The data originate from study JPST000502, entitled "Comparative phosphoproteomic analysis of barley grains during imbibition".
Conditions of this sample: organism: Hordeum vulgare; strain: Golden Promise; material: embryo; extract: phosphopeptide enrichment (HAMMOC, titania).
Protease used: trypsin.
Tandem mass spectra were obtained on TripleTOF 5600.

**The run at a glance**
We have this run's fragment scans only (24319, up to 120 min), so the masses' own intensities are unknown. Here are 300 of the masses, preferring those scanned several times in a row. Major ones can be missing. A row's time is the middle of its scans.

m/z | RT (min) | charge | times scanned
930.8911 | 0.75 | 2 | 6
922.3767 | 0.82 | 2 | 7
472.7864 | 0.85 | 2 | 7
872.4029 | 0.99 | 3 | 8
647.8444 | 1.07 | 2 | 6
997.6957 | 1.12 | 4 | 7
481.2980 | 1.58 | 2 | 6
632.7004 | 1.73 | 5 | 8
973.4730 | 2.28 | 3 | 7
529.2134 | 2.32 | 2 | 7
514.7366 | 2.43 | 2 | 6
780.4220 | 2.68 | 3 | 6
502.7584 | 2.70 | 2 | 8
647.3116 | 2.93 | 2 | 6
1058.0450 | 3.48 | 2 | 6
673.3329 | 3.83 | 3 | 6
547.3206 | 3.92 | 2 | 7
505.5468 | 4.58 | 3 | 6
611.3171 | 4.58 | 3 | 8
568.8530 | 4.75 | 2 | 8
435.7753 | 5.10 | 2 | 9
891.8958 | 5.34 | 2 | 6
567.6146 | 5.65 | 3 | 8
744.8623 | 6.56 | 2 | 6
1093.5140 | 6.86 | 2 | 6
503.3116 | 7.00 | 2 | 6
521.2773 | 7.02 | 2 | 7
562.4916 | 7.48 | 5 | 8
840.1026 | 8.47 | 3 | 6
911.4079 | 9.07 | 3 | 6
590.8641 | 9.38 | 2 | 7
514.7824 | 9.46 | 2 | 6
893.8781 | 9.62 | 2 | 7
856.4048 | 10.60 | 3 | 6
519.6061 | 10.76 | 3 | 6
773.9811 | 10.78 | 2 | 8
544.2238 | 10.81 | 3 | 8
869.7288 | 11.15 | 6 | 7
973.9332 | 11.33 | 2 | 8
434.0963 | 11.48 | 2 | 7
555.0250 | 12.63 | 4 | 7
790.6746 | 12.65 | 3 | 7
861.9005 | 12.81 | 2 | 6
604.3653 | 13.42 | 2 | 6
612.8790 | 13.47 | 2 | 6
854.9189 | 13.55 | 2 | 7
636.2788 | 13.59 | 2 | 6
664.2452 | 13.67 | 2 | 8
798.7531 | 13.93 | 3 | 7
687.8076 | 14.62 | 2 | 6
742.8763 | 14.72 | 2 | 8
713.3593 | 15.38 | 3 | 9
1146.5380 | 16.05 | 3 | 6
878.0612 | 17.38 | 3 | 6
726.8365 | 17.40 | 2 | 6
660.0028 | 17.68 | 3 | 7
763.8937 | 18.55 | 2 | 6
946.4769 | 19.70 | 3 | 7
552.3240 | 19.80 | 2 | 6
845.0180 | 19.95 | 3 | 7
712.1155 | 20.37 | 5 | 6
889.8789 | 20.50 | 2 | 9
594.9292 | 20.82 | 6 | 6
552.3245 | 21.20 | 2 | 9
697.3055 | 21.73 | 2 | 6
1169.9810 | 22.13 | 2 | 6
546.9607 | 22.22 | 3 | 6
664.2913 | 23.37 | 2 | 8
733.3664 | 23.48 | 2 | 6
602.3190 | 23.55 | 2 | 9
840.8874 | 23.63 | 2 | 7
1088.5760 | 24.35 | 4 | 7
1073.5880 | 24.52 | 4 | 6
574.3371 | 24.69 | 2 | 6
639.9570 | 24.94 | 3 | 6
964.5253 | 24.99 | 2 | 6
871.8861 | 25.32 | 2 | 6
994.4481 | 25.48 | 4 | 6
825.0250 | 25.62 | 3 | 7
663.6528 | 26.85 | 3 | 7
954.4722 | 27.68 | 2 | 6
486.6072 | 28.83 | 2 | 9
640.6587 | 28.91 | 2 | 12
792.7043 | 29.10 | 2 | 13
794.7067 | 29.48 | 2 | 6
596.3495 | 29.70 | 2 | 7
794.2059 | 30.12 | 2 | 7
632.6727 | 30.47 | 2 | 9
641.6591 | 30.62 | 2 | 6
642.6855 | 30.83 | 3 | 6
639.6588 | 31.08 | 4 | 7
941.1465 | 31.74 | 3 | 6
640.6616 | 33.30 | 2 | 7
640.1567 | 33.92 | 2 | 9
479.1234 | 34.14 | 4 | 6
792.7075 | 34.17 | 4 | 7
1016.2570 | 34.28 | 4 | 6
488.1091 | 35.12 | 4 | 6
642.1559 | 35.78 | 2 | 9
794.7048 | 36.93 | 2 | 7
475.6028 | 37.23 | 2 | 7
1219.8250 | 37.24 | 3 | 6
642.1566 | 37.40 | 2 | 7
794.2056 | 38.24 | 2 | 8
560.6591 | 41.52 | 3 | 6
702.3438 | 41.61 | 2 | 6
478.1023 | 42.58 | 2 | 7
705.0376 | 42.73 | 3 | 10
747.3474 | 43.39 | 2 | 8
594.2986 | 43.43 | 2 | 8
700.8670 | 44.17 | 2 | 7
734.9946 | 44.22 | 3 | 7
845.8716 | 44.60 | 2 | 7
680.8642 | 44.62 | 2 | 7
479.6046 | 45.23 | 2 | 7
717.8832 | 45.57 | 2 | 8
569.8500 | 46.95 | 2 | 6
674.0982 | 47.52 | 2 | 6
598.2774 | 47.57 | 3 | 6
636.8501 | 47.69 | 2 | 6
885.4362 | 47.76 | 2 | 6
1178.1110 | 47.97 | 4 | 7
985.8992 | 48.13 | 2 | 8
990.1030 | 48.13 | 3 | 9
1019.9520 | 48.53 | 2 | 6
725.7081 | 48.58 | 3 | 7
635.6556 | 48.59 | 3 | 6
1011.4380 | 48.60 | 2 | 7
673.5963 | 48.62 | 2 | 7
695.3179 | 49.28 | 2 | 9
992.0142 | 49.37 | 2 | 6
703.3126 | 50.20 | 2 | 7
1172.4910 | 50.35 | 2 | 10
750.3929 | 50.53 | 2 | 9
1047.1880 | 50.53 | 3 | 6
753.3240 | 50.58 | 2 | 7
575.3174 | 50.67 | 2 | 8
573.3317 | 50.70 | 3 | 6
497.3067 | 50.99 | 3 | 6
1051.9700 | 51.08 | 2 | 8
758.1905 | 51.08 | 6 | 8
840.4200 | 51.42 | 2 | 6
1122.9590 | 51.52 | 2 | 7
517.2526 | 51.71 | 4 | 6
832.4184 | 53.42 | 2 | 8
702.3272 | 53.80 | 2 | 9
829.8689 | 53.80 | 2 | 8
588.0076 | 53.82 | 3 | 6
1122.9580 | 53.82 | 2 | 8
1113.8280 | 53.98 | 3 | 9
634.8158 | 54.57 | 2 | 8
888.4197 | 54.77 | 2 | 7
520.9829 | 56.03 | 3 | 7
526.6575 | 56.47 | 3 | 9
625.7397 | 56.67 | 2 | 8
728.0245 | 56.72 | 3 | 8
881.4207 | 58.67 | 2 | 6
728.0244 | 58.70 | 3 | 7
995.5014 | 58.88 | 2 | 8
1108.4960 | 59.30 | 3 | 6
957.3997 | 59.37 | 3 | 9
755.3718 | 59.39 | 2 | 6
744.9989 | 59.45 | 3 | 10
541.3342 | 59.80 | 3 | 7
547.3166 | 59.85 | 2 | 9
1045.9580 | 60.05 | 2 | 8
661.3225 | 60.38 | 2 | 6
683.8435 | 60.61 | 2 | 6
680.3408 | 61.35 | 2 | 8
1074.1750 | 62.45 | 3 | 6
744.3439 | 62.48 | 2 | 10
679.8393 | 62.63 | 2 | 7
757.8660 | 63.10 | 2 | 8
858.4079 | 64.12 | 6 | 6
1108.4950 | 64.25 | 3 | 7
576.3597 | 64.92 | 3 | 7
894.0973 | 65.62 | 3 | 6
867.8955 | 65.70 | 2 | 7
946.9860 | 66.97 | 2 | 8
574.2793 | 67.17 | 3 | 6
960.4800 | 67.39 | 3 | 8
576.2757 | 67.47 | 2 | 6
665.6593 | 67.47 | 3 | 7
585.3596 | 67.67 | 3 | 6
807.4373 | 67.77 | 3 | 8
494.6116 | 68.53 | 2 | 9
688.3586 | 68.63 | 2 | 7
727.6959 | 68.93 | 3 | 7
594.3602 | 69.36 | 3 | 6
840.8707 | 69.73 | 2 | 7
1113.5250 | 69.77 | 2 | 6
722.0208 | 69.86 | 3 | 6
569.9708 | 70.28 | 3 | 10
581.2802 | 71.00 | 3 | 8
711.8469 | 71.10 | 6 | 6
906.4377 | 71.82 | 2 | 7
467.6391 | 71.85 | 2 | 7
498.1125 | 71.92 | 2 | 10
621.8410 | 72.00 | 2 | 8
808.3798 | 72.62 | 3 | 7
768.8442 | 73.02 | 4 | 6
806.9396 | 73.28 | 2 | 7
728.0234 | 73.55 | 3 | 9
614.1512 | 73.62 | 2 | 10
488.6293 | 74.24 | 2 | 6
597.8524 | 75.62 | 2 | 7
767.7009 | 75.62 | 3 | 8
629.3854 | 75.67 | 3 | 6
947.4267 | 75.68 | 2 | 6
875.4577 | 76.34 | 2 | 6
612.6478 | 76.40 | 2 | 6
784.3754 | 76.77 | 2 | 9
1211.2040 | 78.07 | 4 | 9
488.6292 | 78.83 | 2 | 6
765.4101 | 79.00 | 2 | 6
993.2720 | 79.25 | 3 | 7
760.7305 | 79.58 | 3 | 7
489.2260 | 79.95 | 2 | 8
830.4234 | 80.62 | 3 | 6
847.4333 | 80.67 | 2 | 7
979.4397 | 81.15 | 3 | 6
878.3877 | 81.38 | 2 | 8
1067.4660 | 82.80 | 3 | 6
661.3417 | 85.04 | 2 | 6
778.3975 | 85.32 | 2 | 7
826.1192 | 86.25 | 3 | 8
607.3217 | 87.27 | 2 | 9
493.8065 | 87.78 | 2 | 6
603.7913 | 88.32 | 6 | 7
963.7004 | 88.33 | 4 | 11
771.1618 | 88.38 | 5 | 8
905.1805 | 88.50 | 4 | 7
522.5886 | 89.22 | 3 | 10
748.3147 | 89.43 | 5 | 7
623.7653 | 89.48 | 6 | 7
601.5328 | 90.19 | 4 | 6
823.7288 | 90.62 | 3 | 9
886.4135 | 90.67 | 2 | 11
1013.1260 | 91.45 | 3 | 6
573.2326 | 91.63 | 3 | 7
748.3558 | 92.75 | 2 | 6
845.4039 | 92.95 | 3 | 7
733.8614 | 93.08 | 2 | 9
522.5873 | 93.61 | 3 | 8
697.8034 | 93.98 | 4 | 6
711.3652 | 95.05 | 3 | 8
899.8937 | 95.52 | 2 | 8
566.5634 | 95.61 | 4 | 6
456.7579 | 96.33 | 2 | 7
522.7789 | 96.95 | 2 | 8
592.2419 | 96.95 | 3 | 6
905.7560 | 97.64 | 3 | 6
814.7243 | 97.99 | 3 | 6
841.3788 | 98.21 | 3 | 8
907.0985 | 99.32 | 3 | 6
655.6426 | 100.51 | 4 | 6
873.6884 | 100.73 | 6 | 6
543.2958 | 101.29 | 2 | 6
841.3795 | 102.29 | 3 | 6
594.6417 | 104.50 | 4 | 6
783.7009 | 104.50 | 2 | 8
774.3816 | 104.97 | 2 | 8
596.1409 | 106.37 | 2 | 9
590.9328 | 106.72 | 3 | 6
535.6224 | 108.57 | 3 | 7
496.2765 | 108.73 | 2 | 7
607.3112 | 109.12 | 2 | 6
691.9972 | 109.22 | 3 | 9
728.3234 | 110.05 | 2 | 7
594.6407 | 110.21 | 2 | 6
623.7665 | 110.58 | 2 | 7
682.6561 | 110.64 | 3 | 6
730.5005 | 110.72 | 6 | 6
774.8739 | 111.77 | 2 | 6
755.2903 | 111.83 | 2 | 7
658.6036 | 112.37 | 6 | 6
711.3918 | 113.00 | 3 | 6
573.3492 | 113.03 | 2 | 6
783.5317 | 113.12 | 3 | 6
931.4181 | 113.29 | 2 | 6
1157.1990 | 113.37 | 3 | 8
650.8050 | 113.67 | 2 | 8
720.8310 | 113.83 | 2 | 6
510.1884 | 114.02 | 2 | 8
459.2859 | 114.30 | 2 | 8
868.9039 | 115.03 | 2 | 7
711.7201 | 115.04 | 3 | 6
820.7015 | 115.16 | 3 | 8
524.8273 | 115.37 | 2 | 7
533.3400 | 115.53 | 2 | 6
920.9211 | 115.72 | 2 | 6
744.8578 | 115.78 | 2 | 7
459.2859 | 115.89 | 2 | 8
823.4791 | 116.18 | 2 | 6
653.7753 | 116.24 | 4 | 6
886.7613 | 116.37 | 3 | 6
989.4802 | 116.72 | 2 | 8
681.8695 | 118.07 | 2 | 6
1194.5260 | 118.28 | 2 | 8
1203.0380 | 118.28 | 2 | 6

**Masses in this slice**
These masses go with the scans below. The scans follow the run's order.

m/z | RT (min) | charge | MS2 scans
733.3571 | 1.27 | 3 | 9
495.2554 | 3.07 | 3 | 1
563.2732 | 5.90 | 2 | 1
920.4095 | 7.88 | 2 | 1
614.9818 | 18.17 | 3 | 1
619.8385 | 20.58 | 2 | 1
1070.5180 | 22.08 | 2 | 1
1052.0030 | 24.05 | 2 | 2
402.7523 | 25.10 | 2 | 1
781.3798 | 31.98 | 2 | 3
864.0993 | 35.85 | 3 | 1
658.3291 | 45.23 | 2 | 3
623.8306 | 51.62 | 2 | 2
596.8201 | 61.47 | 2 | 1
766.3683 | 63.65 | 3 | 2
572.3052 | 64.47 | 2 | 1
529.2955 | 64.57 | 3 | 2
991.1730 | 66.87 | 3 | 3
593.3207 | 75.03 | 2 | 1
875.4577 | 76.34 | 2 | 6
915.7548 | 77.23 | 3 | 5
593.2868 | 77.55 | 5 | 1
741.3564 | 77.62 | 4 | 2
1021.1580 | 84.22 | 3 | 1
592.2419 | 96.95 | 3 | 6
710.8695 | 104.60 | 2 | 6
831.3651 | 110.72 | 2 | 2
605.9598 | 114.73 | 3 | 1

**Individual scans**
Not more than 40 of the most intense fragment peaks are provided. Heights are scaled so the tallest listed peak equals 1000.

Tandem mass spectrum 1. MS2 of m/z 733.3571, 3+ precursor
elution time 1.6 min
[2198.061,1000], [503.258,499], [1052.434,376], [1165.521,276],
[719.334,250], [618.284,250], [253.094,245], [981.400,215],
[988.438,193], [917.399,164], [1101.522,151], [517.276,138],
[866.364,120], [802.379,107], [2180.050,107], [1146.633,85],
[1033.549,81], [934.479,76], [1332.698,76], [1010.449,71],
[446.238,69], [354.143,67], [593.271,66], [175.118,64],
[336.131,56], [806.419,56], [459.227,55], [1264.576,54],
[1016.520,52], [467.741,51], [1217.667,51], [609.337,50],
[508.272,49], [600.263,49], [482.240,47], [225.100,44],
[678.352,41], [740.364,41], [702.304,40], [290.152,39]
Ranked matches:
* DHTKPVQQVLADM[+15.9949]TNGGVDR selected as M+1 - 90%
Marked peaks:
| m/z | ion |
|---|---|
| 503.258 | y5 |
| 253.094 | b2 |
| 517.276 | b9^2+ |
| 1146.633 | b10 |
| 1033.549 | b9 |
| 934.479 | b8 |
| 1332.698 | b12 |
| 446.238 | y4 |
| 354.143 | b3 |
| 175.118 | y1 |
| 336.131 | b3-H2O |
| 806.419 | b7 |
| 459.227 | b8-NH3^2+ |
| 1016.520 | b9-NH3 |
| 467.741 | b8^2+ |
| 1217.667 | b11 |
| 609.337 | b11^2+ |
| 508.272 | b9-H2O^2+ |
| 482.240 | b4 |
| 225.100 | a2 |
| 678.352 | b6 |
| 740.364 | b13^2+ |
| 290.152 | b5^2+ |

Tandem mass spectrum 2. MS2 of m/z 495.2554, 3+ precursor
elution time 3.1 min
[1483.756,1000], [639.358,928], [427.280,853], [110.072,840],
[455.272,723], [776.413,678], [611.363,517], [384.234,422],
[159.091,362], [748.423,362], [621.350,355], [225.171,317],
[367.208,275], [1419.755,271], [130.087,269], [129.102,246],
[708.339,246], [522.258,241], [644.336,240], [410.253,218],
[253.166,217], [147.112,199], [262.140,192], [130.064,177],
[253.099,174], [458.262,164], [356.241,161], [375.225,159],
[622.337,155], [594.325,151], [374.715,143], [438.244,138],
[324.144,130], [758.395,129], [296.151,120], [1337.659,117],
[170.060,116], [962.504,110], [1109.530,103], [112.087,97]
Ranked matches:
* RLNAPSHWM[+15.9949]LDK - 99%
Marked peaks:
| m/z | ion |
|---|---|
| 1483.756 | prec |
| 639.358 | b6 |
| 427.280 | a4 |
| 110.072 | H immonium |
| 455.272 | b4 |
| 776.413 | b7 |
| 611.363 | a6 |
| 384.234 | b3 |
| 159.091 | W immonium |
| 748.423 | a7 |
| 621.350 | b6-H2O |
| 367.208 | b3-NH3 |
| 130.087 | y1-NH3 |
| 129.102 | y1-H2O |
| 708.339 | y5 |
| 522.258 | y4 |
| 644.336 | y5-CH4SO |
| 253.166 | b2-NH3 |
| 147.112 | y1 |
| 262.140 | y2 |
| 458.262 | y4-CH4SO |
| 356.241 | a3 |
| 375.225 | y3 |
| 622.337 | b6-NH3 |
| 438.244 | b4-NH3 |
| 324.144 | internal HW |
| 758.395 | b7-H2O |
| 296.151 | internal HW-CO |
| 1337.659 | b11 |
| 962.504 | b8 |
| 1109.530 | b9 |
| 112.087 | R-NH3 immonium |

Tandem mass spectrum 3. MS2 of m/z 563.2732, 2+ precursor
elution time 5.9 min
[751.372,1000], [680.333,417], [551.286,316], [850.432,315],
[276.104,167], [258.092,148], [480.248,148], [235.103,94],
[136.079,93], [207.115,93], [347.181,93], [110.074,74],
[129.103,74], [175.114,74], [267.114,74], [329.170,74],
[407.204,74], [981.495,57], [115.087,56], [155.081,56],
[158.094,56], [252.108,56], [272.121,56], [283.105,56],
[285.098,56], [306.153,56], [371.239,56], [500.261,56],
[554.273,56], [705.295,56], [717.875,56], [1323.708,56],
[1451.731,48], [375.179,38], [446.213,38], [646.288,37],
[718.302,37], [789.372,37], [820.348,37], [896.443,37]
Ranked matches:
* GSMVAEAYAAR - 99%
Marked peaks:
| m/z | ion |
|---|---|
| 751.372 | y7 |
| 680.333 | y6 |
| 551.286 | y5 |
| 850.432 | y8 |
| 276.104 | b3 |
| 258.092 | b3-H2O |
| 480.248 | y4 |
| 981.495 | y9 |
| 158.094 | y1-NH3 |
| 272.121 | internal AEA |
| 554.273 | prec-H2O^2+ |
| 446.213 | b5 |
| 646.288 | b7 |

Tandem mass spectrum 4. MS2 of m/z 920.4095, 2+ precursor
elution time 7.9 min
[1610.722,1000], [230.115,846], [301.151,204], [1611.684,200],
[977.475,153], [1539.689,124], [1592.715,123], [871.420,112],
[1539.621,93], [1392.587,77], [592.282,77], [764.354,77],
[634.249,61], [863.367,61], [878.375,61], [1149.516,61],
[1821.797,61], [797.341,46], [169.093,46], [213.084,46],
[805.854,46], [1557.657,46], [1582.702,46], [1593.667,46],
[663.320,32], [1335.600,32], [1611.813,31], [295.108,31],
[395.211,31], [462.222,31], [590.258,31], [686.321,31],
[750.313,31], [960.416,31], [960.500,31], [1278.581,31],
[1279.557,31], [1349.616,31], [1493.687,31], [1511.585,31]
Ranked matches:
* KYGQDATNVGDEGGFAPN - 99%
Marked peaks:
| m/z | ion |
|---|---|
| 1610.722 | b16 |
| 230.115 | y2 |
| 301.151 | y3 |
| 977.475 | b9 |
| 1539.689 | b15 |
| 1592.715 | b16-H2O |
| 1392.587 | b14 |
| 592.282 | b5 |
| 764.354 | b7 |
| 863.367 | y9 |
| 1149.516 | b11 |
| 797.341 | b16-NH3^2+ |
| 213.084 | y2-NH3 |
| 805.854 | b16^2+ |
| 1593.667 | b16-NH3 |
| 663.320 | b6 |
| 1335.600 | b13 |
| 1278.581 | b12 |

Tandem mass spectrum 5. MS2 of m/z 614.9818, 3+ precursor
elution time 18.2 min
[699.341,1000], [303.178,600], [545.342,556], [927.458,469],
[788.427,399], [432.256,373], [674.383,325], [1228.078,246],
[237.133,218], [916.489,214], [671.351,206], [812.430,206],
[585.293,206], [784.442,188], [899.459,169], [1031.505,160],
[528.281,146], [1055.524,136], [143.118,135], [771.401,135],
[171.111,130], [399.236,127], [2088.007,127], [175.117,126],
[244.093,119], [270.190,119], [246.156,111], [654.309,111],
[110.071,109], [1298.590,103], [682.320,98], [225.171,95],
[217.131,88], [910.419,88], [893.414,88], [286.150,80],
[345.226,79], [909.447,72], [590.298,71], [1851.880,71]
Ranked matches:
* RLEEGNLDQNELSVAR - 99%
Marked peaks:
| m/z | ion |
|---|---|
| 699.341 | b6 |
| 545.342 | y5 |
| 927.458 | b8 |
| 788.427 | y7 |
| 432.256 | y4 |
| 674.383 | y6 |
| 916.489 | y8 |
| 671.351 | a6 |
| 812.430 | b7 |
| 585.293 | b5 |
| 899.459 | y8-NH3 |
| 1031.505 | y9 |
| 528.281 | b4 |
| 1055.524 | b9 |
| 143.118 | internal VA-CO |
| 771.401 | y7-NH3 |
| 171.111 | internal VA |
| 399.236 | b3 |
| 175.117 | y1 |
| 244.093 | internal DQ |
| 270.190 | b2 |
| 246.156 | y2 |
| 1298.590 | b11 |
| 682.320 | b6-NH3 |
| 910.419 | b8-NH3 |
| 345.226 | y3 |
| 909.447 | b8-H2O |

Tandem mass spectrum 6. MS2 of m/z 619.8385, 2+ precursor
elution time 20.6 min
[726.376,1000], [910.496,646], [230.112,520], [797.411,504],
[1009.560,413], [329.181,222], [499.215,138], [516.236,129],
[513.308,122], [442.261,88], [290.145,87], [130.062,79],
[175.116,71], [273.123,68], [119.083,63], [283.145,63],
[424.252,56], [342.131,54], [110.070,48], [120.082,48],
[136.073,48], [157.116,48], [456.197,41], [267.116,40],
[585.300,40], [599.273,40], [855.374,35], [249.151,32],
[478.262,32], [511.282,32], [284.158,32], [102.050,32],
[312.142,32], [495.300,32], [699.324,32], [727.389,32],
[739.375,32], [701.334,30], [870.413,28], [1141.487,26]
Ranked matches:
* TQVLAPLPEDR - 99%
Marked peaks:
| m/z | ion |
|---|---|
| 726.376 | y6 |
| 910.496 | y8 |
| 230.112 | b2 |
| 797.411 | y7 |
| 1009.560 | y9 |
| 329.181 | b3 |
| 499.215 | y4-NH3 |
| 516.236 | y4 |
| 513.308 | b5 |
| 442.261 | b4 |
| 290.145 | y2 |
| 175.116 | y1 |
| 424.252 | b4-H2O |

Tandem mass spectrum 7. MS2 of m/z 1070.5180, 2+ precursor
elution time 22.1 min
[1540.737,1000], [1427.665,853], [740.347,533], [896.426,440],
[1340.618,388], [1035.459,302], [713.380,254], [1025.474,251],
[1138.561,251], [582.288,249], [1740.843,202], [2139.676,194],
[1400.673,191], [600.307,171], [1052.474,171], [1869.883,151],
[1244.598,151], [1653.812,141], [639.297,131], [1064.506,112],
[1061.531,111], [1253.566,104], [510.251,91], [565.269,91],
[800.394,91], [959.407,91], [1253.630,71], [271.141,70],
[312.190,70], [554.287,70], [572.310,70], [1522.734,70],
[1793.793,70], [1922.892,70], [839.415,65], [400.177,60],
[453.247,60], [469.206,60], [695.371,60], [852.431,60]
Ranked matches:
* NGVESIISSDLEGVTEYEAK - 99%
Marked peaks:
| m/z | ion |
|---|---|
| 1540.737 | y14 |
| 1427.665 | y13 |
| 740.347 | y6 |
| 896.426 | y8 |
| 1340.618 | y12 |
| 713.380 | b7 |
| 1025.474 | y9 |
| 1138.561 | y10 |
| 582.288 | b6-H2O |
| 1740.843 | y16 |
| 1400.673 | b14 |
| 600.307 | b6 |
| 1869.883 | y17 |
| 1244.598 | b12 |
| 1653.812 | y15 |
| 639.297 | y5 |
| 1061.531 | prec-H2O^2+ |
| 1253.566 | y11 |
| 510.251 | y4 |
| 271.141 | b3 |
| 1522.734 | y14-H2O |
| 1922.892 | b18 |
| 839.415 | y7 |
| 400.177 | b4 |
| 469.206 | b5-H2O |
| 695.371 | b7-H2O |

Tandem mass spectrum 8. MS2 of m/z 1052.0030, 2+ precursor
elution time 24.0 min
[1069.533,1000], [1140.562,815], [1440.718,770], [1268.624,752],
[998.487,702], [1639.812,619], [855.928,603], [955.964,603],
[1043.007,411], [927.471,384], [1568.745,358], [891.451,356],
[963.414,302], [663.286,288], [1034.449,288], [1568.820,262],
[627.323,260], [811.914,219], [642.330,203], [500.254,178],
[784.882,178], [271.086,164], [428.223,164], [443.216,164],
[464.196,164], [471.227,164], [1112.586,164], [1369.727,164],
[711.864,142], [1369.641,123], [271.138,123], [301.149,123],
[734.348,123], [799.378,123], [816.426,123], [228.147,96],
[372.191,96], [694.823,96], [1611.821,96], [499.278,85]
Ranked matches:
* RAAEAQTAQAAAQTAQAAAESS - 99%
Marked peaks:
| m/z | ion |
|---|---|
| 1069.533 | b11 |
| 1140.562 | b12 |
| 1440.718 | b15 |
| 1268.624 | b13 |
| 998.487 | b10 |
| 1639.812 | b17 |
| 855.928 | b18^2+ |
| 955.964 | b20^2+ |
| 1043.007 | prec-H2O^2+ |
| 927.471 | b9 |
| 891.451 | b19^2+ |
| 663.286 | y7 |
| 627.323 | b6 |
| 811.914 | b17-NH3^2+ |
| 784.882 | b16^2+ |
| 428.223 | b4 |
| 464.196 | y5 |
| 711.864 | b15-H2O^2+ |
| 271.138 | internal AQA |
| 301.149 | internal AQT |
| 228.147 | b2 |
| 1611.821 | a17 |

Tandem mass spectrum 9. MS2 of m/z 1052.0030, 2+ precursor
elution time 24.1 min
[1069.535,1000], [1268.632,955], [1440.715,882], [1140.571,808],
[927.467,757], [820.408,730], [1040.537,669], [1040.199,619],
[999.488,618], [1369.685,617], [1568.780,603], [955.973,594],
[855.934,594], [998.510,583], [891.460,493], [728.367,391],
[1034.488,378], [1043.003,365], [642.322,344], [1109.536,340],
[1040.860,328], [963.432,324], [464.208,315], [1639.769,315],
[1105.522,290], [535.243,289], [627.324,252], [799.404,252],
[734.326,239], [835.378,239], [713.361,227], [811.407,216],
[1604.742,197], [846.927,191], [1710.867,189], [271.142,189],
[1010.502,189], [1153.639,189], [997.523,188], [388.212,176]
Same precursor as scan 8 and at about the same time. Recurring here: that scan's b11, b12, b13, b15, b18^2+, b19^2+, b20^2+ and y5.
Ranked matches:
* RAAEAQTAQAAAQTAQAAAESS - 99%
Marked peaks:
| m/z | ion |
|---|---|
| 1069.535 | b11 |
| 1268.632 | b13 |
| 1440.715 | b15 |
| 1140.571 | b12 |
| 927.467 | b9 |
| 820.408 | b17^2+ |
| 999.488 | b21^2+ |
| 1369.685 | b14 |
| 1568.780 | b16 |
| 955.973 | b20^2+ |
| 855.934 | b18^2+ |
| 998.510 | b10 |
| 891.460 | b19^2+ |
| 728.367 | b7 |
| 1034.488 | y11 |
| 1043.003 | prec-H2O^2+ |
| 963.432 | y10 |
| 464.208 | y5 |
| 1105.522 | y12 |
| 535.243 | y6 |
| 627.324 | b6 |
| 799.404 | b8 |
| 734.326 | y8 |
| 835.378 | y9 |
| 811.407 | b17-H2O^2+ |
| 1604.742 | y17 |
| 846.927 | b18-H2O^2+ |
| 1710.867 | b18 |
| 271.142 | internal AQA |

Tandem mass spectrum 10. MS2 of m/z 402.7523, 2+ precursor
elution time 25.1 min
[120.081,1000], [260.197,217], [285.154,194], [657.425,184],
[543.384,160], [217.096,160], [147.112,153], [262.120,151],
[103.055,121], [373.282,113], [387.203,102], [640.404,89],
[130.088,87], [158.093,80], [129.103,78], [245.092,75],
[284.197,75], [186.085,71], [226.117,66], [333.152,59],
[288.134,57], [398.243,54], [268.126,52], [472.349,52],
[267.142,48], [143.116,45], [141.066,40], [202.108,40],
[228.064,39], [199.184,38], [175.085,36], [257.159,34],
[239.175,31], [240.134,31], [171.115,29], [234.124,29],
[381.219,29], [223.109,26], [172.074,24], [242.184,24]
Ranked matches:
* FNAVILK - 98%
Marked peaks:
| m/z | ion |
|---|---|
| 120.081 | F immonium |
| 260.197 | y2 |
| 285.154 | internal NAV |
| 657.425 | y6 |
| 543.384 | y5 |
| 147.112 | y1 |
| 262.120 | b2 |
| 373.282 | y3 |
| 640.404 | y6-NH3 |
| 130.088 | y1-NH3 |
| 158.093 | internal NA-CO |
| 129.103 | y1-H2O |
| 245.092 | b2-NH3 |
| 284.197 | internal AVI |
| 186.085 | internal NA |
| 333.152 | b3 |
| 472.349 | y4 |
| 234.124 | a2 |
| 242.184 | y2-H2O |

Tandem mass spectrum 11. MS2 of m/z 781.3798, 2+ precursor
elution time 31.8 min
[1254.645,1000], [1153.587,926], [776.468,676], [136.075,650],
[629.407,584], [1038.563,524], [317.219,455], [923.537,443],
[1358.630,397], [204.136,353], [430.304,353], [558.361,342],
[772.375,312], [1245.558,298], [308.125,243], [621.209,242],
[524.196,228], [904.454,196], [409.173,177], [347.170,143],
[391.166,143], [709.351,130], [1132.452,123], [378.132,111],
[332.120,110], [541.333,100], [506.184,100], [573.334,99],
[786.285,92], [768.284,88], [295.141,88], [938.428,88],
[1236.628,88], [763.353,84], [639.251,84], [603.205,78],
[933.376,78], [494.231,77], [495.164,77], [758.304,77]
Ranked matches:
* SGYTDDFFAQILGK - 99%
Marked peaks:
| m/z | ion |
|---|---|
| 1254.645 | y11 |
| 1153.587 | y10 |
| 776.468 | y7 |
| 136.075 | Y immonium |
| 629.407 | y6 |
| 1038.563 | y9 |
| 317.219 | y3 |
| 923.537 | y8 |
| 1358.630 | b12 |
| 204.136 | y2 |
| 430.304 | y4 |
| 558.361 | y5 |
| 772.375 | prec-H2O^2+ |
| 1245.558 | b11 |
| 308.125 | b3 |
| 621.209 | b6-H2O |
| 524.196 | b5 |
| 409.173 | b4 |
| 347.170 | internal FAQ |
| 391.166 | b4-H2O |
| 709.351 | y12^2+ |
| 1132.452 | b10 |
| 378.132 | internal DDF |
| 541.333 | y5-NH3 |
| 506.184 | b5-H2O |
| 786.285 | b7 |
| 768.284 | b7-H2O |
| 1236.628 | y11-H2O |
| 933.376 | b8 |
| 758.304 | a7 |

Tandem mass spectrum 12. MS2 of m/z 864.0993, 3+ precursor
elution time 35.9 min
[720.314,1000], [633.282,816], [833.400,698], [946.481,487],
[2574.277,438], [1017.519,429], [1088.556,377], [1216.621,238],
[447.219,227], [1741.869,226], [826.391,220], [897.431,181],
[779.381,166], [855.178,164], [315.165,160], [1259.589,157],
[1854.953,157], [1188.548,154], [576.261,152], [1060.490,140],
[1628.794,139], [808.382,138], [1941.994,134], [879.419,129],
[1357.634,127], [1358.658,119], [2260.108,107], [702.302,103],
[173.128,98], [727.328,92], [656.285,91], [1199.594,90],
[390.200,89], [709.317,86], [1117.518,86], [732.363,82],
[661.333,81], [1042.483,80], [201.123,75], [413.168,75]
Ranked matches:
* SINPDEAVAYGASVQAAILSGEGNEK - 90%
Marked peaks:
| m/z | ion |
|---|---|
| 720.314 | y7 |
| 633.282 | y6 |
| 833.400 | y8 |
| 946.481 | y9 |
| 1017.519 | y10 |
| 1088.556 | y11 |
| 1216.621 | y12 |
| 447.219 | y4 |
| 826.391 | b8 |
| 897.431 | b9 |
| 315.165 | b3 |
| 1188.548 | b12 |
| 576.261 | y5 |
| 1060.490 | b10 |
| 808.382 | b8-H2O |
| 879.419 | b9-H2O |
| 1357.634 | b14-NH3 |
| 702.302 | y7-H2O |
| 173.128 | a2 |
| 727.328 | b7 |
| 656.285 | b6 |
| 1199.594 | y12-NH3 |
| 390.200 | y3 |
| 709.317 | b7-H2O |
| 1117.518 | b11 |
| 1042.483 | b10-H2O |
| 201.123 | b2 |
| 413.168 | internal PDEA |

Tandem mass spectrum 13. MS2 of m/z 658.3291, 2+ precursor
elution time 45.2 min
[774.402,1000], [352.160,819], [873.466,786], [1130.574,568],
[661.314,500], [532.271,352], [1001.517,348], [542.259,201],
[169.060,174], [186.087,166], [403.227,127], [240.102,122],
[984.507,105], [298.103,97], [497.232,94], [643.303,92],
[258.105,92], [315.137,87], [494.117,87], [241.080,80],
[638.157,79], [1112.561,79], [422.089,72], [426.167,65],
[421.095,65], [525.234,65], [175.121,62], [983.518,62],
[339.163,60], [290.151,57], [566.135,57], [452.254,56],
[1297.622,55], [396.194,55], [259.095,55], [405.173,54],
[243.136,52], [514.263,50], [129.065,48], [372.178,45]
Ranked matches:
* GQEQVLEELDR - 99%
Marked peaks:
| m/z | ion |
|---|---|
| 774.402 | y6 |
| 873.466 | y7 |
| 1130.574 | y9 |
| 661.314 | y5 |
| 532.271 | y4 |
| 1001.517 | y8 |
| 542.259 | b5 |
| 169.060 | b2-NH3 |
| 186.087 | b2 |
| 403.227 | y3 |
| 984.507 | y8-NH3 |
| 298.103 | b3-NH3 |
| 643.303 | y5-H2O |
| 241.080 | internal EE-H2O |
| 1112.561 | y9-H2O |
| 426.167 | b4-NH3 |
| 525.234 | b5-NH3 |
| 175.121 | y1 |
| 983.518 | y8-H2O |
| 290.151 | y2 |
| 259.095 | internal EE |
| 243.136 | internal LE |
| 514.263 | y4-H2O |
| 372.178 | internal LEE |

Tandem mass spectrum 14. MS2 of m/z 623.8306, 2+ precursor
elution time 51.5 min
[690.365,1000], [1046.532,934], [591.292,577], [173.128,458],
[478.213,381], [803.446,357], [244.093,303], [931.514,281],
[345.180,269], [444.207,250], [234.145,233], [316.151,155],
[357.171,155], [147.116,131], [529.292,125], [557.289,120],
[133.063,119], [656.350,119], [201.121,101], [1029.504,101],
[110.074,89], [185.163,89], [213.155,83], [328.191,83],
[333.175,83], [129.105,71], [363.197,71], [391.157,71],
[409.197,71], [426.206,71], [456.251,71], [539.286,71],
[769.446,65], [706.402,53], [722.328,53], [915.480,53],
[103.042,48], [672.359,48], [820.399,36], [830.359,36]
Ranked matches:
* SLDQIVLDESK - 75%
* SLDQLVLDESK - 25%
Marked peaks for the leading candidate:
| m/z | ion |
|---|---|
| 690.365 | y6 |
| 1046.532 | y9 |
| 591.292 | y5 |
| 173.128 | a2 |
| 478.213 | y4 |
| 803.446 | y7 |
| 244.093 | internal DQ |
| 931.514 | y8 |
| 345.180 | y3-H2O |
| 444.207 | b4 |
| 234.145 | y2 |
| 316.151 | b3 |
| 529.292 | a5 |
| 557.289 | b5 |
| 656.350 | b6 |
| 201.121 | b2 |
| 1029.504 | y9-NH3 |
| 426.206 | b4-H2O |
| 539.286 | b5-H2O |
| 769.446 | b7 |
| 672.359 | y6-H2O |

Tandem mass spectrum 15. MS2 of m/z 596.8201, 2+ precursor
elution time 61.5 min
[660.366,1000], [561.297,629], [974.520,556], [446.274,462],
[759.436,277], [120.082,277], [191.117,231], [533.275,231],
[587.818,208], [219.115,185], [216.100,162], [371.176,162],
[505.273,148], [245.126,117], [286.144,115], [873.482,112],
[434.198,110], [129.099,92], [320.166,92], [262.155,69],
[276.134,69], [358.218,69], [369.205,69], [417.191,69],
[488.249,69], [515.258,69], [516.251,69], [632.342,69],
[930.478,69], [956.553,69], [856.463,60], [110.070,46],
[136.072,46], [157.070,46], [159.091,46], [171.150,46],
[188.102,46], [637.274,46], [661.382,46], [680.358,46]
Ranked matches:
* AFTNVVDAISR - 99%
Marked peaks:
| m/z | ion |
|---|---|
| 660.366 | y6 |
| 561.297 | y5 |
| 974.520 | y9 |
| 446.274 | y4 |
| 759.436 | y7 |
| 120.082 | F immonium |
| 191.117 | a2 |
| 533.275 | b5 |
| 587.818 | prec-H2O^2+ |
| 219.115 | b2 |
| 216.100 | internal TN |
| 245.126 | y2-NH3 |
| 873.482 | y8 |
| 434.198 | b4 |
| 320.166 | b3 |
| 262.155 | y2 |
| 515.258 | b5-H2O |
| 516.251 | b5-NH3 |
| 632.342 | b6 |
| 856.463 | y8-NH3 |
| 188.102 | internal TN-CO |

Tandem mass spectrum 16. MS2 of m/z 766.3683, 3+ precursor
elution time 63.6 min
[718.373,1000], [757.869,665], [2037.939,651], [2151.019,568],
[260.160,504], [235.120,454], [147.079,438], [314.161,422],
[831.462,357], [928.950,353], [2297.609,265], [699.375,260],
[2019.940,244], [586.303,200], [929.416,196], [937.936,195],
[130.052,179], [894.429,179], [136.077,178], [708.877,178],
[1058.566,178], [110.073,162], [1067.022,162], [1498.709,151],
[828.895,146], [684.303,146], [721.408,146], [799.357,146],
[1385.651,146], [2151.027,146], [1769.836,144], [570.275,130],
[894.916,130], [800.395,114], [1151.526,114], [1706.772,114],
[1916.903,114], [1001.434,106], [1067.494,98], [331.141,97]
Ranked matches:
* HPPPPSTGDRDLDITGMSYIQ - 90%
Marked peaks:
| m/z | ion |
|---|---|
| 2037.939 | b19 |
| 2151.019 | b20 |
| 260.160 | y2 |
| 235.120 | b2 |
| 147.079 | y1 |
| 314.161 | b3-H2O |
| 928.950 | b18-H2O^2+ |
| 2019.940 | b19-H2O |
| 929.416 | b18-NH3^2+ |
| 937.936 | b18^2+ |
| 130.052 | y1-NH3 |
| 894.429 | b17^2+ |
| 136.077 | Y immonium |
| 110.073 | H immonium |
| 1067.022 | b20-H2O^2+ |
| 1498.709 | b14 |
| 828.895 | b16^2+ |
| 799.357 | y7 |
| 1385.651 | b13 |
| 1769.836 | b17-H2O |
| 570.275 | b11-H2O^2+ |
| 800.395 | b15^2+ |
| 1067.494 | b20-NH3^2+ |

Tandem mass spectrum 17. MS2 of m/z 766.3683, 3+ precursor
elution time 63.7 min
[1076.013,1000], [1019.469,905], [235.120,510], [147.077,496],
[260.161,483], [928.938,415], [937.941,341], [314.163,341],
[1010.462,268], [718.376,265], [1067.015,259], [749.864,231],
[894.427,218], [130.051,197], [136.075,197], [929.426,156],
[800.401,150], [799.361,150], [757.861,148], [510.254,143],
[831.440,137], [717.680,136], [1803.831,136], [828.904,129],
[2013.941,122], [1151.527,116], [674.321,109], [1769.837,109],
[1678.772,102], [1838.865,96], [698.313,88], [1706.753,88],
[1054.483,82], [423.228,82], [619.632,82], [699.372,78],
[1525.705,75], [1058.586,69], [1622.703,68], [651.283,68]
Same precursor as scan 16 and at about the same time. Recurring here: that scan's b2, b15^2+, b16^2+, b17^2+, b18^2+, y1, y2 and y7.
Ranked matches:
* HPPPPSTGDRDLDITGMSYIQ - 90%
Marked peaks:
| m/z | ion |
|---|---|
| 1076.013 | b20^2+ |
| 1019.469 | b19^2+ |
| 235.120 | b2 |
| 147.077 | y1 |
| 260.161 | y2 |
| 928.938 | b18-H2O^2+ |
| 937.941 | b18^2+ |
| 314.163 | b3-H2O |
| 1010.462 | y9-NH3 |
| 1067.015 | b20-H2O^2+ |
| 749.864 | b14^2+ |
| 894.427 | b17^2+ |
| 130.051 | y1-NH3 |
| 136.075 | Y immonium |
| 929.426 | b18-NH3^2+ |
| 800.401 | b15^2+ |
| 799.361 | y7 |
| 510.254 | y4 |
| 828.904 | b16^2+ |
| 1769.837 | b17-H2O |
| 698.313 | y6 |
| 423.228 | y3 |

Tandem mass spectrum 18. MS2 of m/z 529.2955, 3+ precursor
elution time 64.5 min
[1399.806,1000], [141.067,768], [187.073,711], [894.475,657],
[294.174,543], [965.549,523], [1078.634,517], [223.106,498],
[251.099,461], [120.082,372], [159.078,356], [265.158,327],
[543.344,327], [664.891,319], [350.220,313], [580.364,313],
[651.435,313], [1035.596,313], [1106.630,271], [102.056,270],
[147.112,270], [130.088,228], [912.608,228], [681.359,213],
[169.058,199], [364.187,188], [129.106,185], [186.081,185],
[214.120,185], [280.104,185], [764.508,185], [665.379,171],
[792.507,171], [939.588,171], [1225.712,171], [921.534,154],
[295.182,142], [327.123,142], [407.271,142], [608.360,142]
Ranked matches:
* GEANEPLRVNVLFK - 90%
Marked peaks:
| m/z | ion |
|---|---|
| 1399.806 | y12 |
| 187.073 | b2 |
| 120.082 | F immonium |
| 159.078 | a2 |
| 543.344 | y9^2+ |
| 664.891 | y11^2+ |
| 102.056 | E immonium |
| 147.112 | y1 |
| 130.088 | y1-NH3 |
| 169.058 | b2-H2O |
| 407.271 | y3 |

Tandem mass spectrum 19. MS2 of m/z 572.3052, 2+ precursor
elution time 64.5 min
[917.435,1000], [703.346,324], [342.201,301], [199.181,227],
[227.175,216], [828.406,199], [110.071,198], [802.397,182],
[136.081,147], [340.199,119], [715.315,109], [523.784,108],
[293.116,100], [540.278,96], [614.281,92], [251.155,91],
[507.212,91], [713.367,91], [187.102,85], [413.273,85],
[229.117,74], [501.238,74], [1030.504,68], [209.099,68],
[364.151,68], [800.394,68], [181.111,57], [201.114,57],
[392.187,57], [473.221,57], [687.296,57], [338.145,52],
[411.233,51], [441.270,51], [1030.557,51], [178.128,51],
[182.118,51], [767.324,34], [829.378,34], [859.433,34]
Ranked matches:
* LLDVYEAHLA - 99%
Marked peaks:
| m/z | ion |
|---|---|
| 917.435 | y8 |
| 703.346 | y6 |
| 342.201 | b3 |
| 199.181 | a2 |
| 227.175 | b2 |
| 110.071 | H immonium |
| 802.397 | y7 |
| 340.199 | y3 |
| 540.278 | y5 |
| 413.273 | a4 |
| 229.117 | internal LD |
| 1030.504 | y9 |
| 364.151 | internal YEA |
| 338.145 | internal EAH |
| 411.233 | y4 |
| 441.270 | b4 |

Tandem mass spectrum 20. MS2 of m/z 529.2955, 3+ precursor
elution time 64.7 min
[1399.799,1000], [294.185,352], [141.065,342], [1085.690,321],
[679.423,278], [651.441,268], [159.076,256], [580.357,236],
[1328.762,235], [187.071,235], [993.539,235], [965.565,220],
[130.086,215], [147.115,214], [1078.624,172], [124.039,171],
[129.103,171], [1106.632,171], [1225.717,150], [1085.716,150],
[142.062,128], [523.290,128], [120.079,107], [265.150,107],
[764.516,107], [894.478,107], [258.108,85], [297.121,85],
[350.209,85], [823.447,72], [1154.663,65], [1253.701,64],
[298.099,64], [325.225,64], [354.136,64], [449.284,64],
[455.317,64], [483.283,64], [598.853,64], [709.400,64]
The same precursor as scan 18 and at about the same time. The peaks in common include that scan's b2, y1 and y12.
Ranked matches:
* GEANEPLRVNVLFK - 90%
Marked peaks:
| m/z | ion |
|---|---|
| 1399.799 | y12 |
| 294.185 | y2 |
| 1085.690 | y9 |
| 679.423 | internal PLRVNV |
| 159.076 | a2 |
| 580.357 | internal PLRVN |
| 1328.762 | y11 |
| 187.071 | b2 |
| 130.086 | y1-NH3 |
| 147.115 | y1 |
| 129.103 | y1-H2O |
| 523.290 | prec-H2O^3+ |
| 120.079 | F immonium |
| 258.108 | b3 |
| 354.136 | b4-H2O |
| 598.853 | y10-H2O^2+ |

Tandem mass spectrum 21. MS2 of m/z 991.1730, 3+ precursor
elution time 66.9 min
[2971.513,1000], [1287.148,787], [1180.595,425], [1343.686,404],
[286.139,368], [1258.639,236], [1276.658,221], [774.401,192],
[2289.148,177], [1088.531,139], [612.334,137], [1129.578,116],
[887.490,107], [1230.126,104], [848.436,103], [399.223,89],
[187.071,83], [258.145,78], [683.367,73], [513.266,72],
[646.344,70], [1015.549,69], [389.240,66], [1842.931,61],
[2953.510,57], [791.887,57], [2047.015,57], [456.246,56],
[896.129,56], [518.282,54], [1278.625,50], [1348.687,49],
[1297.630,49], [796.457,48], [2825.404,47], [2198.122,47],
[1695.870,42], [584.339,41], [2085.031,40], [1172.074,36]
Ranked matches:
* DAVLGGVALEDEQREIFNQIQQELEK - 99%
Marked peaks:
| m/z | ion |
|---|---|
| 2971.513 | prec |
| 1287.148 | y22^2+ |
| 1180.595 | y19^2+ |
| 1343.686 | y23^2+ |
| 286.139 | b3 |
| 1258.639 | y21^2+ |
| 1276.658 | y10 |
| 774.401 | y6 |
| 2289.148 | y18 |
| 1088.531 | y17^2+ |
| 612.334 | b7 |
| 1129.578 | y9 |
| 887.490 | y7 |
| 1230.126 | y20^2+ |
| 848.436 | b16^2+ |
| 399.223 | b4 |
| 187.071 | b2 |
| 258.145 | a3 |
| 683.367 | b8 |
| 513.266 | b6 |
| 646.344 | y5 |
| 1015.549 | y8 |
| 389.240 | y3 |
| 1842.931 | b17 |
| 791.887 | b15^2+ |
| 2047.015 | y16 |
| 456.246 | b5 |
| 896.129 | y23^3+ |
| 518.282 | y4 |
| 1278.625 | y22-NH3^2+ |
| 1348.687 | b24^2+ |
| 1297.630 | b13 |
| 796.457 | b9 |
| 2825.404 | b25 |
| 2198.122 | b20 |
| 1695.870 | b16 |
| 584.339 | a7 |
| 2085.031 | b19 |
| 1172.074 | y19-NH3^2+ |

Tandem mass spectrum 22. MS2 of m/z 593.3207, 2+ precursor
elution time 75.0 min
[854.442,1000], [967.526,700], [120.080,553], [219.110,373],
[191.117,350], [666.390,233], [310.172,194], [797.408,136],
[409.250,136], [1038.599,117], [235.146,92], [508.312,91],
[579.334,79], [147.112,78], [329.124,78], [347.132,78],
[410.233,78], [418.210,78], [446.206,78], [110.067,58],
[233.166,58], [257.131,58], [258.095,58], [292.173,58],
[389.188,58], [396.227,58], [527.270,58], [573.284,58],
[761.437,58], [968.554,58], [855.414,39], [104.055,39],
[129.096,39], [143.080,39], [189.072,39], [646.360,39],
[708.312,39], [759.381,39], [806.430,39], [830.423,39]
Ranked matches:
* FALGMSAVVYK - 99%
Marked peaks:
| m/z | ion |
|---|---|
| 854.442 | y8 |
| 967.526 | y9 |
| 120.080 | F immonium |
| 219.110 | b2 |
| 191.117 | a2 |
| 666.390 | y6 |
| 310.172 | y2 |
| 797.408 | y7 |
| 409.250 | y3 |
| 508.312 | y4 |
| 147.112 | y1 |
| 104.055 | M immonium |
| 759.381 | b8-H2O |

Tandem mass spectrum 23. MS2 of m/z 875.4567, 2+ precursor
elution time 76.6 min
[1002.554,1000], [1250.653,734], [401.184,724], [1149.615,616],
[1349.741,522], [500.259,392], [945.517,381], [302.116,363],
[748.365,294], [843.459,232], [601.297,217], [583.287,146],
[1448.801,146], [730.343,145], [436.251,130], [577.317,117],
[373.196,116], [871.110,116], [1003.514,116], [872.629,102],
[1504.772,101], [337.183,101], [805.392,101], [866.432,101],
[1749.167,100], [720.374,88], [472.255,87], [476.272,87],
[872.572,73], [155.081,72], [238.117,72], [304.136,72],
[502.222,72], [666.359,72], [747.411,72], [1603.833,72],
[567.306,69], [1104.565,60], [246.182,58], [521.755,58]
Ranked matches:
* PGM[+15.9949]VVTFGPTGLTTEVK - 90%
Marked peaks:
| m/z | ion |
|---|---|
| 1002.554 | y10 |
| 1250.653 | y12 |
| 401.184 | b4 |
| 1149.615 | y11 |
| 1349.741 | y13 |
| 500.259 | b5 |
| 945.517 | y9 |
| 302.116 | b3 |
| 748.365 | b7 |
| 843.459 | prec-CH4SO^2+ |
| 601.297 | b6 |
| 583.287 | b6-H2O |
| 1448.801 | y14 |
| 577.317 | y5 |
| 805.392 | b8 |
| 720.374 | a7 |
| 472.255 | a5 |
| 476.272 | y4 |
| 155.081 | b2 |
| 238.117 | b3-CH4SO |
| 666.359 | y13-H2O^2+ |
| 747.411 | y7 |
| 1603.833 | b16 |
| 246.182 | y2 |

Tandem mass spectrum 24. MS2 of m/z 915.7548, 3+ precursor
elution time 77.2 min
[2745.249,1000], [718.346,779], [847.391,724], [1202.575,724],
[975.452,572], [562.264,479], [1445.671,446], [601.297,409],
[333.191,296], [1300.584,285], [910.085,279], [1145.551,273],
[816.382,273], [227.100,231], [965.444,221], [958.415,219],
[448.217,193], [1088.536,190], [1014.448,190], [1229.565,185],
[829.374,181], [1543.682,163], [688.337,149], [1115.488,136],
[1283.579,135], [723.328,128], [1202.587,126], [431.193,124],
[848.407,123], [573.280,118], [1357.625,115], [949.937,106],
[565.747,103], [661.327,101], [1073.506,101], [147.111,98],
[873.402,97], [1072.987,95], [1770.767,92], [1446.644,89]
Ranked matches:
* GLPEGFSGAGGNANAGGEGGLQEGVNDWK - 99%
Marked peaks:
| m/z | ion |
|---|---|
| 2745.249 | prec |
| 718.346 | y6 |
| 847.391 | y7 |
| 1202.575 | y11 |
| 975.452 | y8 |
| 562.264 | y4 |
| 1445.671 | y14 |
| 601.297 | b6 |
| 333.191 | y2 |
| 1300.584 | b15 |
| 910.085 | prec-NH3^3+ |
| 1145.551 | y10 |
| 816.382 | b9 |
| 227.100 | internal PE |
| 965.444 | y20^2+ |
| 958.415 | y8-NH3 |
| 448.217 | y3 |
| 1088.536 | y9 |
| 1229.565 | b14 |
| 829.374 | y7-H2O |
| 1543.682 | b18 |
| 688.337 | b7 |
| 1283.579 | b15-NH3 |
| 723.328 | y14^2+ |
| 431.193 | y3-NH3 |
| 573.280 | y10^2+ |
| 1357.625 | b16 |
| 661.327 | y5 |
| 147.111 | y1 |
| 873.402 | b10 |
| 1072.987 | y23^2+ |

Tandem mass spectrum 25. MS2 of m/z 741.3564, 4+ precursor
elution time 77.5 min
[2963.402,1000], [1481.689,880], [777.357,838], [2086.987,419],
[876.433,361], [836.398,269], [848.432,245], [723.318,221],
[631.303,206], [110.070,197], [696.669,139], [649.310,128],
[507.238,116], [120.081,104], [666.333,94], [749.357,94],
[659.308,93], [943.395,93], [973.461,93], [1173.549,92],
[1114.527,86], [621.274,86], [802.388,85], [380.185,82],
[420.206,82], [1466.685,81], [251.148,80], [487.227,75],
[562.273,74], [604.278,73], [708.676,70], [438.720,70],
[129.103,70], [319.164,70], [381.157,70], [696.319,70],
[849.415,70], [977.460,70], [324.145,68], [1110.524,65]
Ranked matches:
* GRYNASQVPAEWHGWLHHITDSTGDK - 99%
Marked peaks:
| m/z | ion |
|---|---|
| 777.357 | b7 |
| 2086.987 | y18 |
| 876.433 | b8 |
| 836.398 | y8 |
| 848.432 | a8 |
| 723.318 | y7 |
| 631.303 | b6-H2O |
| 110.070 | H immonium |
| 649.310 | b6 |
| 507.238 | y5 |
| 973.461 | y9 |
| 1173.549 | b11 |
| 621.274 | internal PAEWH |
| 802.388 | y14^2+ |
| 380.185 | b7-H2O^2+ |
| 420.206 | y4 |
| 1466.685 | y13 |
| 251.148 | internal LH |
| 487.227 | y9^2+ |
| 562.273 | b5 |
| 438.720 | b8^2+ |
| 129.103 | y1-H2O |
| 319.164 | y3 |
| 696.319 | y18^3+ |
| 324.145 | internal WH |
| 1110.524 | y10 |

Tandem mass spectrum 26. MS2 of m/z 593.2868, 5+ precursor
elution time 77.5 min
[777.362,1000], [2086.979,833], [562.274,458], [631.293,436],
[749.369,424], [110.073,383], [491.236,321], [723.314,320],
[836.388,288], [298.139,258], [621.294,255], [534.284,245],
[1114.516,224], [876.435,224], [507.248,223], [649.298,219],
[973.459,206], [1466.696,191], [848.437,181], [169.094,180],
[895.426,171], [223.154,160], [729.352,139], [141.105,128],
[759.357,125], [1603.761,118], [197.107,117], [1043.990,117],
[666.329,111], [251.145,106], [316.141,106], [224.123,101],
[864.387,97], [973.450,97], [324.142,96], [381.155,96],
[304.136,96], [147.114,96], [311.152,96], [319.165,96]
The same neutral mass as scan 25, in a different charge state and at about the same time. Shared peaks include that scan's b8, y3, y5, y7, y8, y9, y13 and y18.
Ranked matches:
* GRYNASQVPAEWHGWLHHITDSTGDK - 99%
Marked peaks:
| m/z | ion |
|---|---|
| 777.362 | b7 |
| 2086.979 | y18 |
| 562.274 | b5 |
| 631.293 | b6-H2O |
| 749.369 | a7 |
| 110.073 | H immonium |
| 491.236 | b4 |
| 723.314 | y7 |
| 836.388 | y8 |
| 298.139 | internal PAE |
| 876.435 | b8 |
| 507.248 | y5 |
| 649.298 | b6 |
| 973.459 | y9 |
| 1466.696 | y13 |
| 848.437 | a8 |
| 895.426 | y15^2+ |
| 729.352 | y19^3+ |
| 759.357 | b7-H2O |
| 1603.761 | y14 |
| 1043.990 | y18^2+ |
| 147.114 | y1 |
| 319.165 | y3 |

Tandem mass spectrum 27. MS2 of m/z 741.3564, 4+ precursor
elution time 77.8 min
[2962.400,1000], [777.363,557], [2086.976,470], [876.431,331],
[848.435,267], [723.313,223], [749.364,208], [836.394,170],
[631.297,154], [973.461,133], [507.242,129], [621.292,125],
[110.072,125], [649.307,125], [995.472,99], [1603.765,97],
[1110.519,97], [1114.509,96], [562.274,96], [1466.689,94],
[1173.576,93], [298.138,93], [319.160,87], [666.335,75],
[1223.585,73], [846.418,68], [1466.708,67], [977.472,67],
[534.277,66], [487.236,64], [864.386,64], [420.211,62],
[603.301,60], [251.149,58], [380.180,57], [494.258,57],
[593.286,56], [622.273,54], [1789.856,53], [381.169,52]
Same precursor as scan 25 and at about the same time. The peaks in common include scan 25's y5, y7, y8, y9, y9^2+, y10, y13 and y18.
Ranked matches:
* GRYNASQVPAEWHGWLHHITDSTGDK - 99%
Marked peaks:
| m/z | ion |
|---|---|
| 2962.400 | prec |
| 777.363 | b7 |
| 2086.976 | y18 |
| 876.431 | b8 |
| 848.435 | a8 |
| 723.313 | y7 |
| 836.394 | y8 |
| 631.297 | b6-H2O |
| 973.461 | y9 |
| 507.242 | y5 |
| 110.072 | H immonium |
| 649.307 | b6 |
| 995.472 | b17^2+ |
| 1603.765 | y14 |
| 1110.519 | y10 |
| 562.274 | b5 |
| 1173.576 | b11 |
| 298.138 | internal PAE |
| 319.160 | y3 |
| 1223.585 | y11 |
| 1466.708 | y13 |
| 534.277 | a5 |
| 487.236 | y9^2+ |
| 420.211 | y4 |
| 603.301 | y11-H2O^2+ |
| 251.149 | internal LH |
| 380.180 | b7-H2O^2+ |
| 622.273 | y6 |
| 1789.856 | y15 |
| 381.169 | internal WHG |

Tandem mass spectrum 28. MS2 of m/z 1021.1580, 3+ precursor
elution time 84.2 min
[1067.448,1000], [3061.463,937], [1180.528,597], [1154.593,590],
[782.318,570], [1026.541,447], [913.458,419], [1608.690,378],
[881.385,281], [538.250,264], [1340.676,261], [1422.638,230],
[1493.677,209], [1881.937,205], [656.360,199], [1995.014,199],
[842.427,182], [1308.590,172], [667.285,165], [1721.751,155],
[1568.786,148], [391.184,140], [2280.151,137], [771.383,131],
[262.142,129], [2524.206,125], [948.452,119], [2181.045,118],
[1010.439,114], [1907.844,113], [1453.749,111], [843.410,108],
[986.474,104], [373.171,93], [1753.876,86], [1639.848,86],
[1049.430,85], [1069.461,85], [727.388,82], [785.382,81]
Ranked matches:
* KIEDAVDAAIQWLDANQLGEVDEFEDK - 99%
Marked peaks:
| m/z | ion |
|---|---|
| 1067.448 | y9 |
| 3061.463 | prec |
| 1180.528 | y10 |
| 1154.593 | b11 |
| 782.318 | y6 |
| 1026.541 | b10 |
| 913.458 | b9 |
| 1608.690 | y14 |
| 881.385 | y7 |
| 538.250 | y4 |
| 1340.676 | b12 |
| 1422.638 | y12 |
| 1493.677 | y13 |
| 1881.937 | b17 |
| 656.360 | b6 |
| 1995.014 | b18 |
| 842.427 | b8 |
| 1308.590 | y11 |
| 667.285 | y5 |
| 1568.786 | b14 |
| 391.184 | y3 |
| 2280.151 | b21 |
| 771.383 | b7 |
| 262.142 | y2 |
| 2524.206 | b23 |
| 2181.045 | b20 |
| 1010.439 | y8 |
| 1907.844 | y16 |
| 1453.749 | b13 |
| 373.171 | y3-H2O |
| 1753.876 | b16 |
| 1639.848 | b15 |
| 1049.430 | y9-H2O |
| 727.388 | b13^2+ |

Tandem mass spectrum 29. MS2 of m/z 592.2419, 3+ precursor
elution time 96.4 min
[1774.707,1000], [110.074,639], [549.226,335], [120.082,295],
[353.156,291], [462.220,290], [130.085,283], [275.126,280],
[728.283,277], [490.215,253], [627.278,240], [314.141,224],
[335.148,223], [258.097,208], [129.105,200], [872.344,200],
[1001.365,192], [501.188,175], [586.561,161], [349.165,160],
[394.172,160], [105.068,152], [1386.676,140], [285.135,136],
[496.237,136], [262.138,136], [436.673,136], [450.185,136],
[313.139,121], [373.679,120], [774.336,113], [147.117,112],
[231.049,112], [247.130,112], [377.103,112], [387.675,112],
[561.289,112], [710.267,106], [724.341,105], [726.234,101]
Ranked matches:
* SQHHHFPC[+305.0682]FSDK - 90%
Marked peaks:
| m/z | ion |
|---|---|
| 1774.707 | prec |
| 110.074 | H immonium |
| 120.082 | F immonium |
| 353.156 | b3 |
| 462.220 | a4 |
| 130.085 | y1-NH3 |
| 275.126 | internal HH |
| 490.215 | b4 |
| 627.278 | b5 |
| 314.141 | b5^2+ |
| 335.148 | b3-H2O |
| 1001.365 | y6 |
| 501.188 | y6^2+ |
| 586.561 | prec-NH3^3+ |
| 285.135 | internal HF |
| 496.237 | y4 |
| 262.138 | y2 |
| 774.336 | b6 |
| 247.130 | internal HH-CO |
| 387.675 | b6^2+ |

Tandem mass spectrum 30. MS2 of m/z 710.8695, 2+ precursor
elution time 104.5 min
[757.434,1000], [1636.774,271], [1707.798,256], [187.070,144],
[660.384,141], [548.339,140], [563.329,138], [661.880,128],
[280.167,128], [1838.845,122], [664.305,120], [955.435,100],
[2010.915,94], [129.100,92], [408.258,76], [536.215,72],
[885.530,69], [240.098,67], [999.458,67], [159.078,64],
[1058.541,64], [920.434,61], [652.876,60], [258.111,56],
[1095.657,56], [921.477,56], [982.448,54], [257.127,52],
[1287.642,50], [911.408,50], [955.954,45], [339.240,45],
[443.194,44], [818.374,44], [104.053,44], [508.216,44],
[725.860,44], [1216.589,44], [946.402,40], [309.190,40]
Ranked matches:
* ASS[+79.9663]PLKPPPPPPR - 95%
Marked peaks:
| m/z | ion |
|---|---|
| 757.434 | y7 |
| 660.384 | y6 |
| 548.339 | y10^2+ |
| 563.329 | y5 |
| 661.880 | prec-H3PO4^2+ |
| 664.305 | b6 |
| 536.215 | b5 |
| 885.530 | y8 |
| 159.078 | b2 |
| 1095.657 | y10 |
| 339.240 | internal PLK |
| 508.216 | a5 |

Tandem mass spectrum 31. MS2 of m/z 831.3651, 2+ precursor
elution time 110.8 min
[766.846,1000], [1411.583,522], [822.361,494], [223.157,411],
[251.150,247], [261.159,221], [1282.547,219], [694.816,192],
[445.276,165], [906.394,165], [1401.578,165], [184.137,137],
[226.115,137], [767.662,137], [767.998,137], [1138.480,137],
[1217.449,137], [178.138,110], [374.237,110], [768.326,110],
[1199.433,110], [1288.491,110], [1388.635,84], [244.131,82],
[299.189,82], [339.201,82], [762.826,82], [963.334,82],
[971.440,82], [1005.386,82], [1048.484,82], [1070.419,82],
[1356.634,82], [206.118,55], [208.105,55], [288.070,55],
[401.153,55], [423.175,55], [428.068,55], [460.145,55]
Ranked matches:
* HIGGC[+305.0682]DDTLALNK - 30%
* HIGGC[+305.0682]DDTIALNK - 10%
Marked peaks for the leading candidate:
| m/z | ion |
|---|---|
| 1411.583 | y11 |
| 822.361 | prec-H2O^2+ |
| 223.157 | a2 |
| 251.150 | b2 |
| 261.159 | y2 |
| 445.276 | y4 |
| 1401.578 | b11 |
| 1217.449 | b9 |
| 374.237 | y3 |
| 1199.433 | b9-H2O |
| 1288.491 | b10 |
| 244.131 | y2-NH3 |
| 762.826 | y12^2+ |

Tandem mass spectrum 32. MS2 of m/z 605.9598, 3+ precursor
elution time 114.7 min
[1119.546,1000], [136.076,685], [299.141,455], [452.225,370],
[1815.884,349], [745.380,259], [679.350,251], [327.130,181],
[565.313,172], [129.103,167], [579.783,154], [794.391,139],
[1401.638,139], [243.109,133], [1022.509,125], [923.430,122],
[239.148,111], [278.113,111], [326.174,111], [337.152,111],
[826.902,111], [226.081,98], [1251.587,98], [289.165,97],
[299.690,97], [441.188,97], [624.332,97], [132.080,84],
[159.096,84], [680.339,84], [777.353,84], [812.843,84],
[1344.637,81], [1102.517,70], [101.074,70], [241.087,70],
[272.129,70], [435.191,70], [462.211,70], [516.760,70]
Ranked matches:
* YYNQKPVEDNIYNR - 99%
Marked peaks:
| m/z | ion |
|---|---|
| 1119.546 | y9 |
| 136.076 | Y immonium |
| 299.141 | a2 |
| 452.225 | y3 |
| 1815.884 | prec |
| 745.380 | y12^2+ |
| 679.350 | y5 |
| 327.130 | b2 |
| 565.313 | y4 |
| 794.391 | b6 |
| 243.109 | internal NQ |
| 1022.509 | b8 |
| 923.430 | y7 |
| 278.113 | internal YN |
| 326.174 | internal PVE |
| 826.902 | y13^2+ |
| 1251.587 | b10 |
| 289.165 | y2 |
| 441.188 | b3 |
| 624.332 | y10^2+ |
| 777.353 | b6-NH3 |
| 1102.517 | y9-NH3 |
| 435.191 | y3-NH3 |
| 462.211 | y7^2+ |

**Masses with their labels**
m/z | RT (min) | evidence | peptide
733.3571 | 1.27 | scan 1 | DHTKPVQQVLADM[+15.9949]TNGGVDR selected as M+1
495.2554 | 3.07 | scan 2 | RLNAPSHWM[+15.9949]LDK
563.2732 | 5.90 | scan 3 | GSMVAEAYAAR
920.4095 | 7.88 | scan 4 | KYGQDATNVGDEGGFAPN
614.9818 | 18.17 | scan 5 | RLEEGNLDQNELSVAR
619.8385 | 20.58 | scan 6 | TQVLAPLPEDR
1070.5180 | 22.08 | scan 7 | NGVESIISSDLEGVTEYEAK
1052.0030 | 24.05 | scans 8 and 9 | RAAEAQTAQAAAQTAQAAAESS
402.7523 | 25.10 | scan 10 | FNAVILK
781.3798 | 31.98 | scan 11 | SGYTDDFFAQILGK
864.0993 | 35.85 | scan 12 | SINPDEAVAYGASVQAAILSGEGNEK
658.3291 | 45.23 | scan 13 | GQEQVLEELDR
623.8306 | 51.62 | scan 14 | SLDQIVLDESK (I or L uncertain)
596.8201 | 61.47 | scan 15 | AFTNVVDAISR
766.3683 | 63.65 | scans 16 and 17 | HPPPPSTGDRDLDITGMSYIQ
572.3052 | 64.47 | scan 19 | LLDVYEAHLA
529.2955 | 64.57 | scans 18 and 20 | GEANEPLRVNVLFK
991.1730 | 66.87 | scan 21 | DAVLGGVALEDEQREIFNQIQQELEK
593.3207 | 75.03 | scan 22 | FALGMSAVVYK
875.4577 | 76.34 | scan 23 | PGM[+15.9949]VVTFGPTGLTTEVK
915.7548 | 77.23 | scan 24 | GLPEGFSGAGGNANAGGEGGLQEGVNDWK
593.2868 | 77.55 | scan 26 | GRYNASQVPAEWHGWLHHITDSTGDK
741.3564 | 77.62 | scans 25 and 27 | GRYNASQVPAEWHGWLHHITDSTGDK
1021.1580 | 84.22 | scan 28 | KIEDAVDAAIQWLDANQLGEVDEFEDK
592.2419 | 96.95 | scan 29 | SQHHHFPC[+305.0682]FSDK
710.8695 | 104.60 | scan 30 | ASS[+79.9663]PLKPPPPPPR
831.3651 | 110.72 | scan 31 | HIGGC[+305.0682]DDTLALNK (only a guess)
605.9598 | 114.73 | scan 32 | YYNQKPVEDNIYNR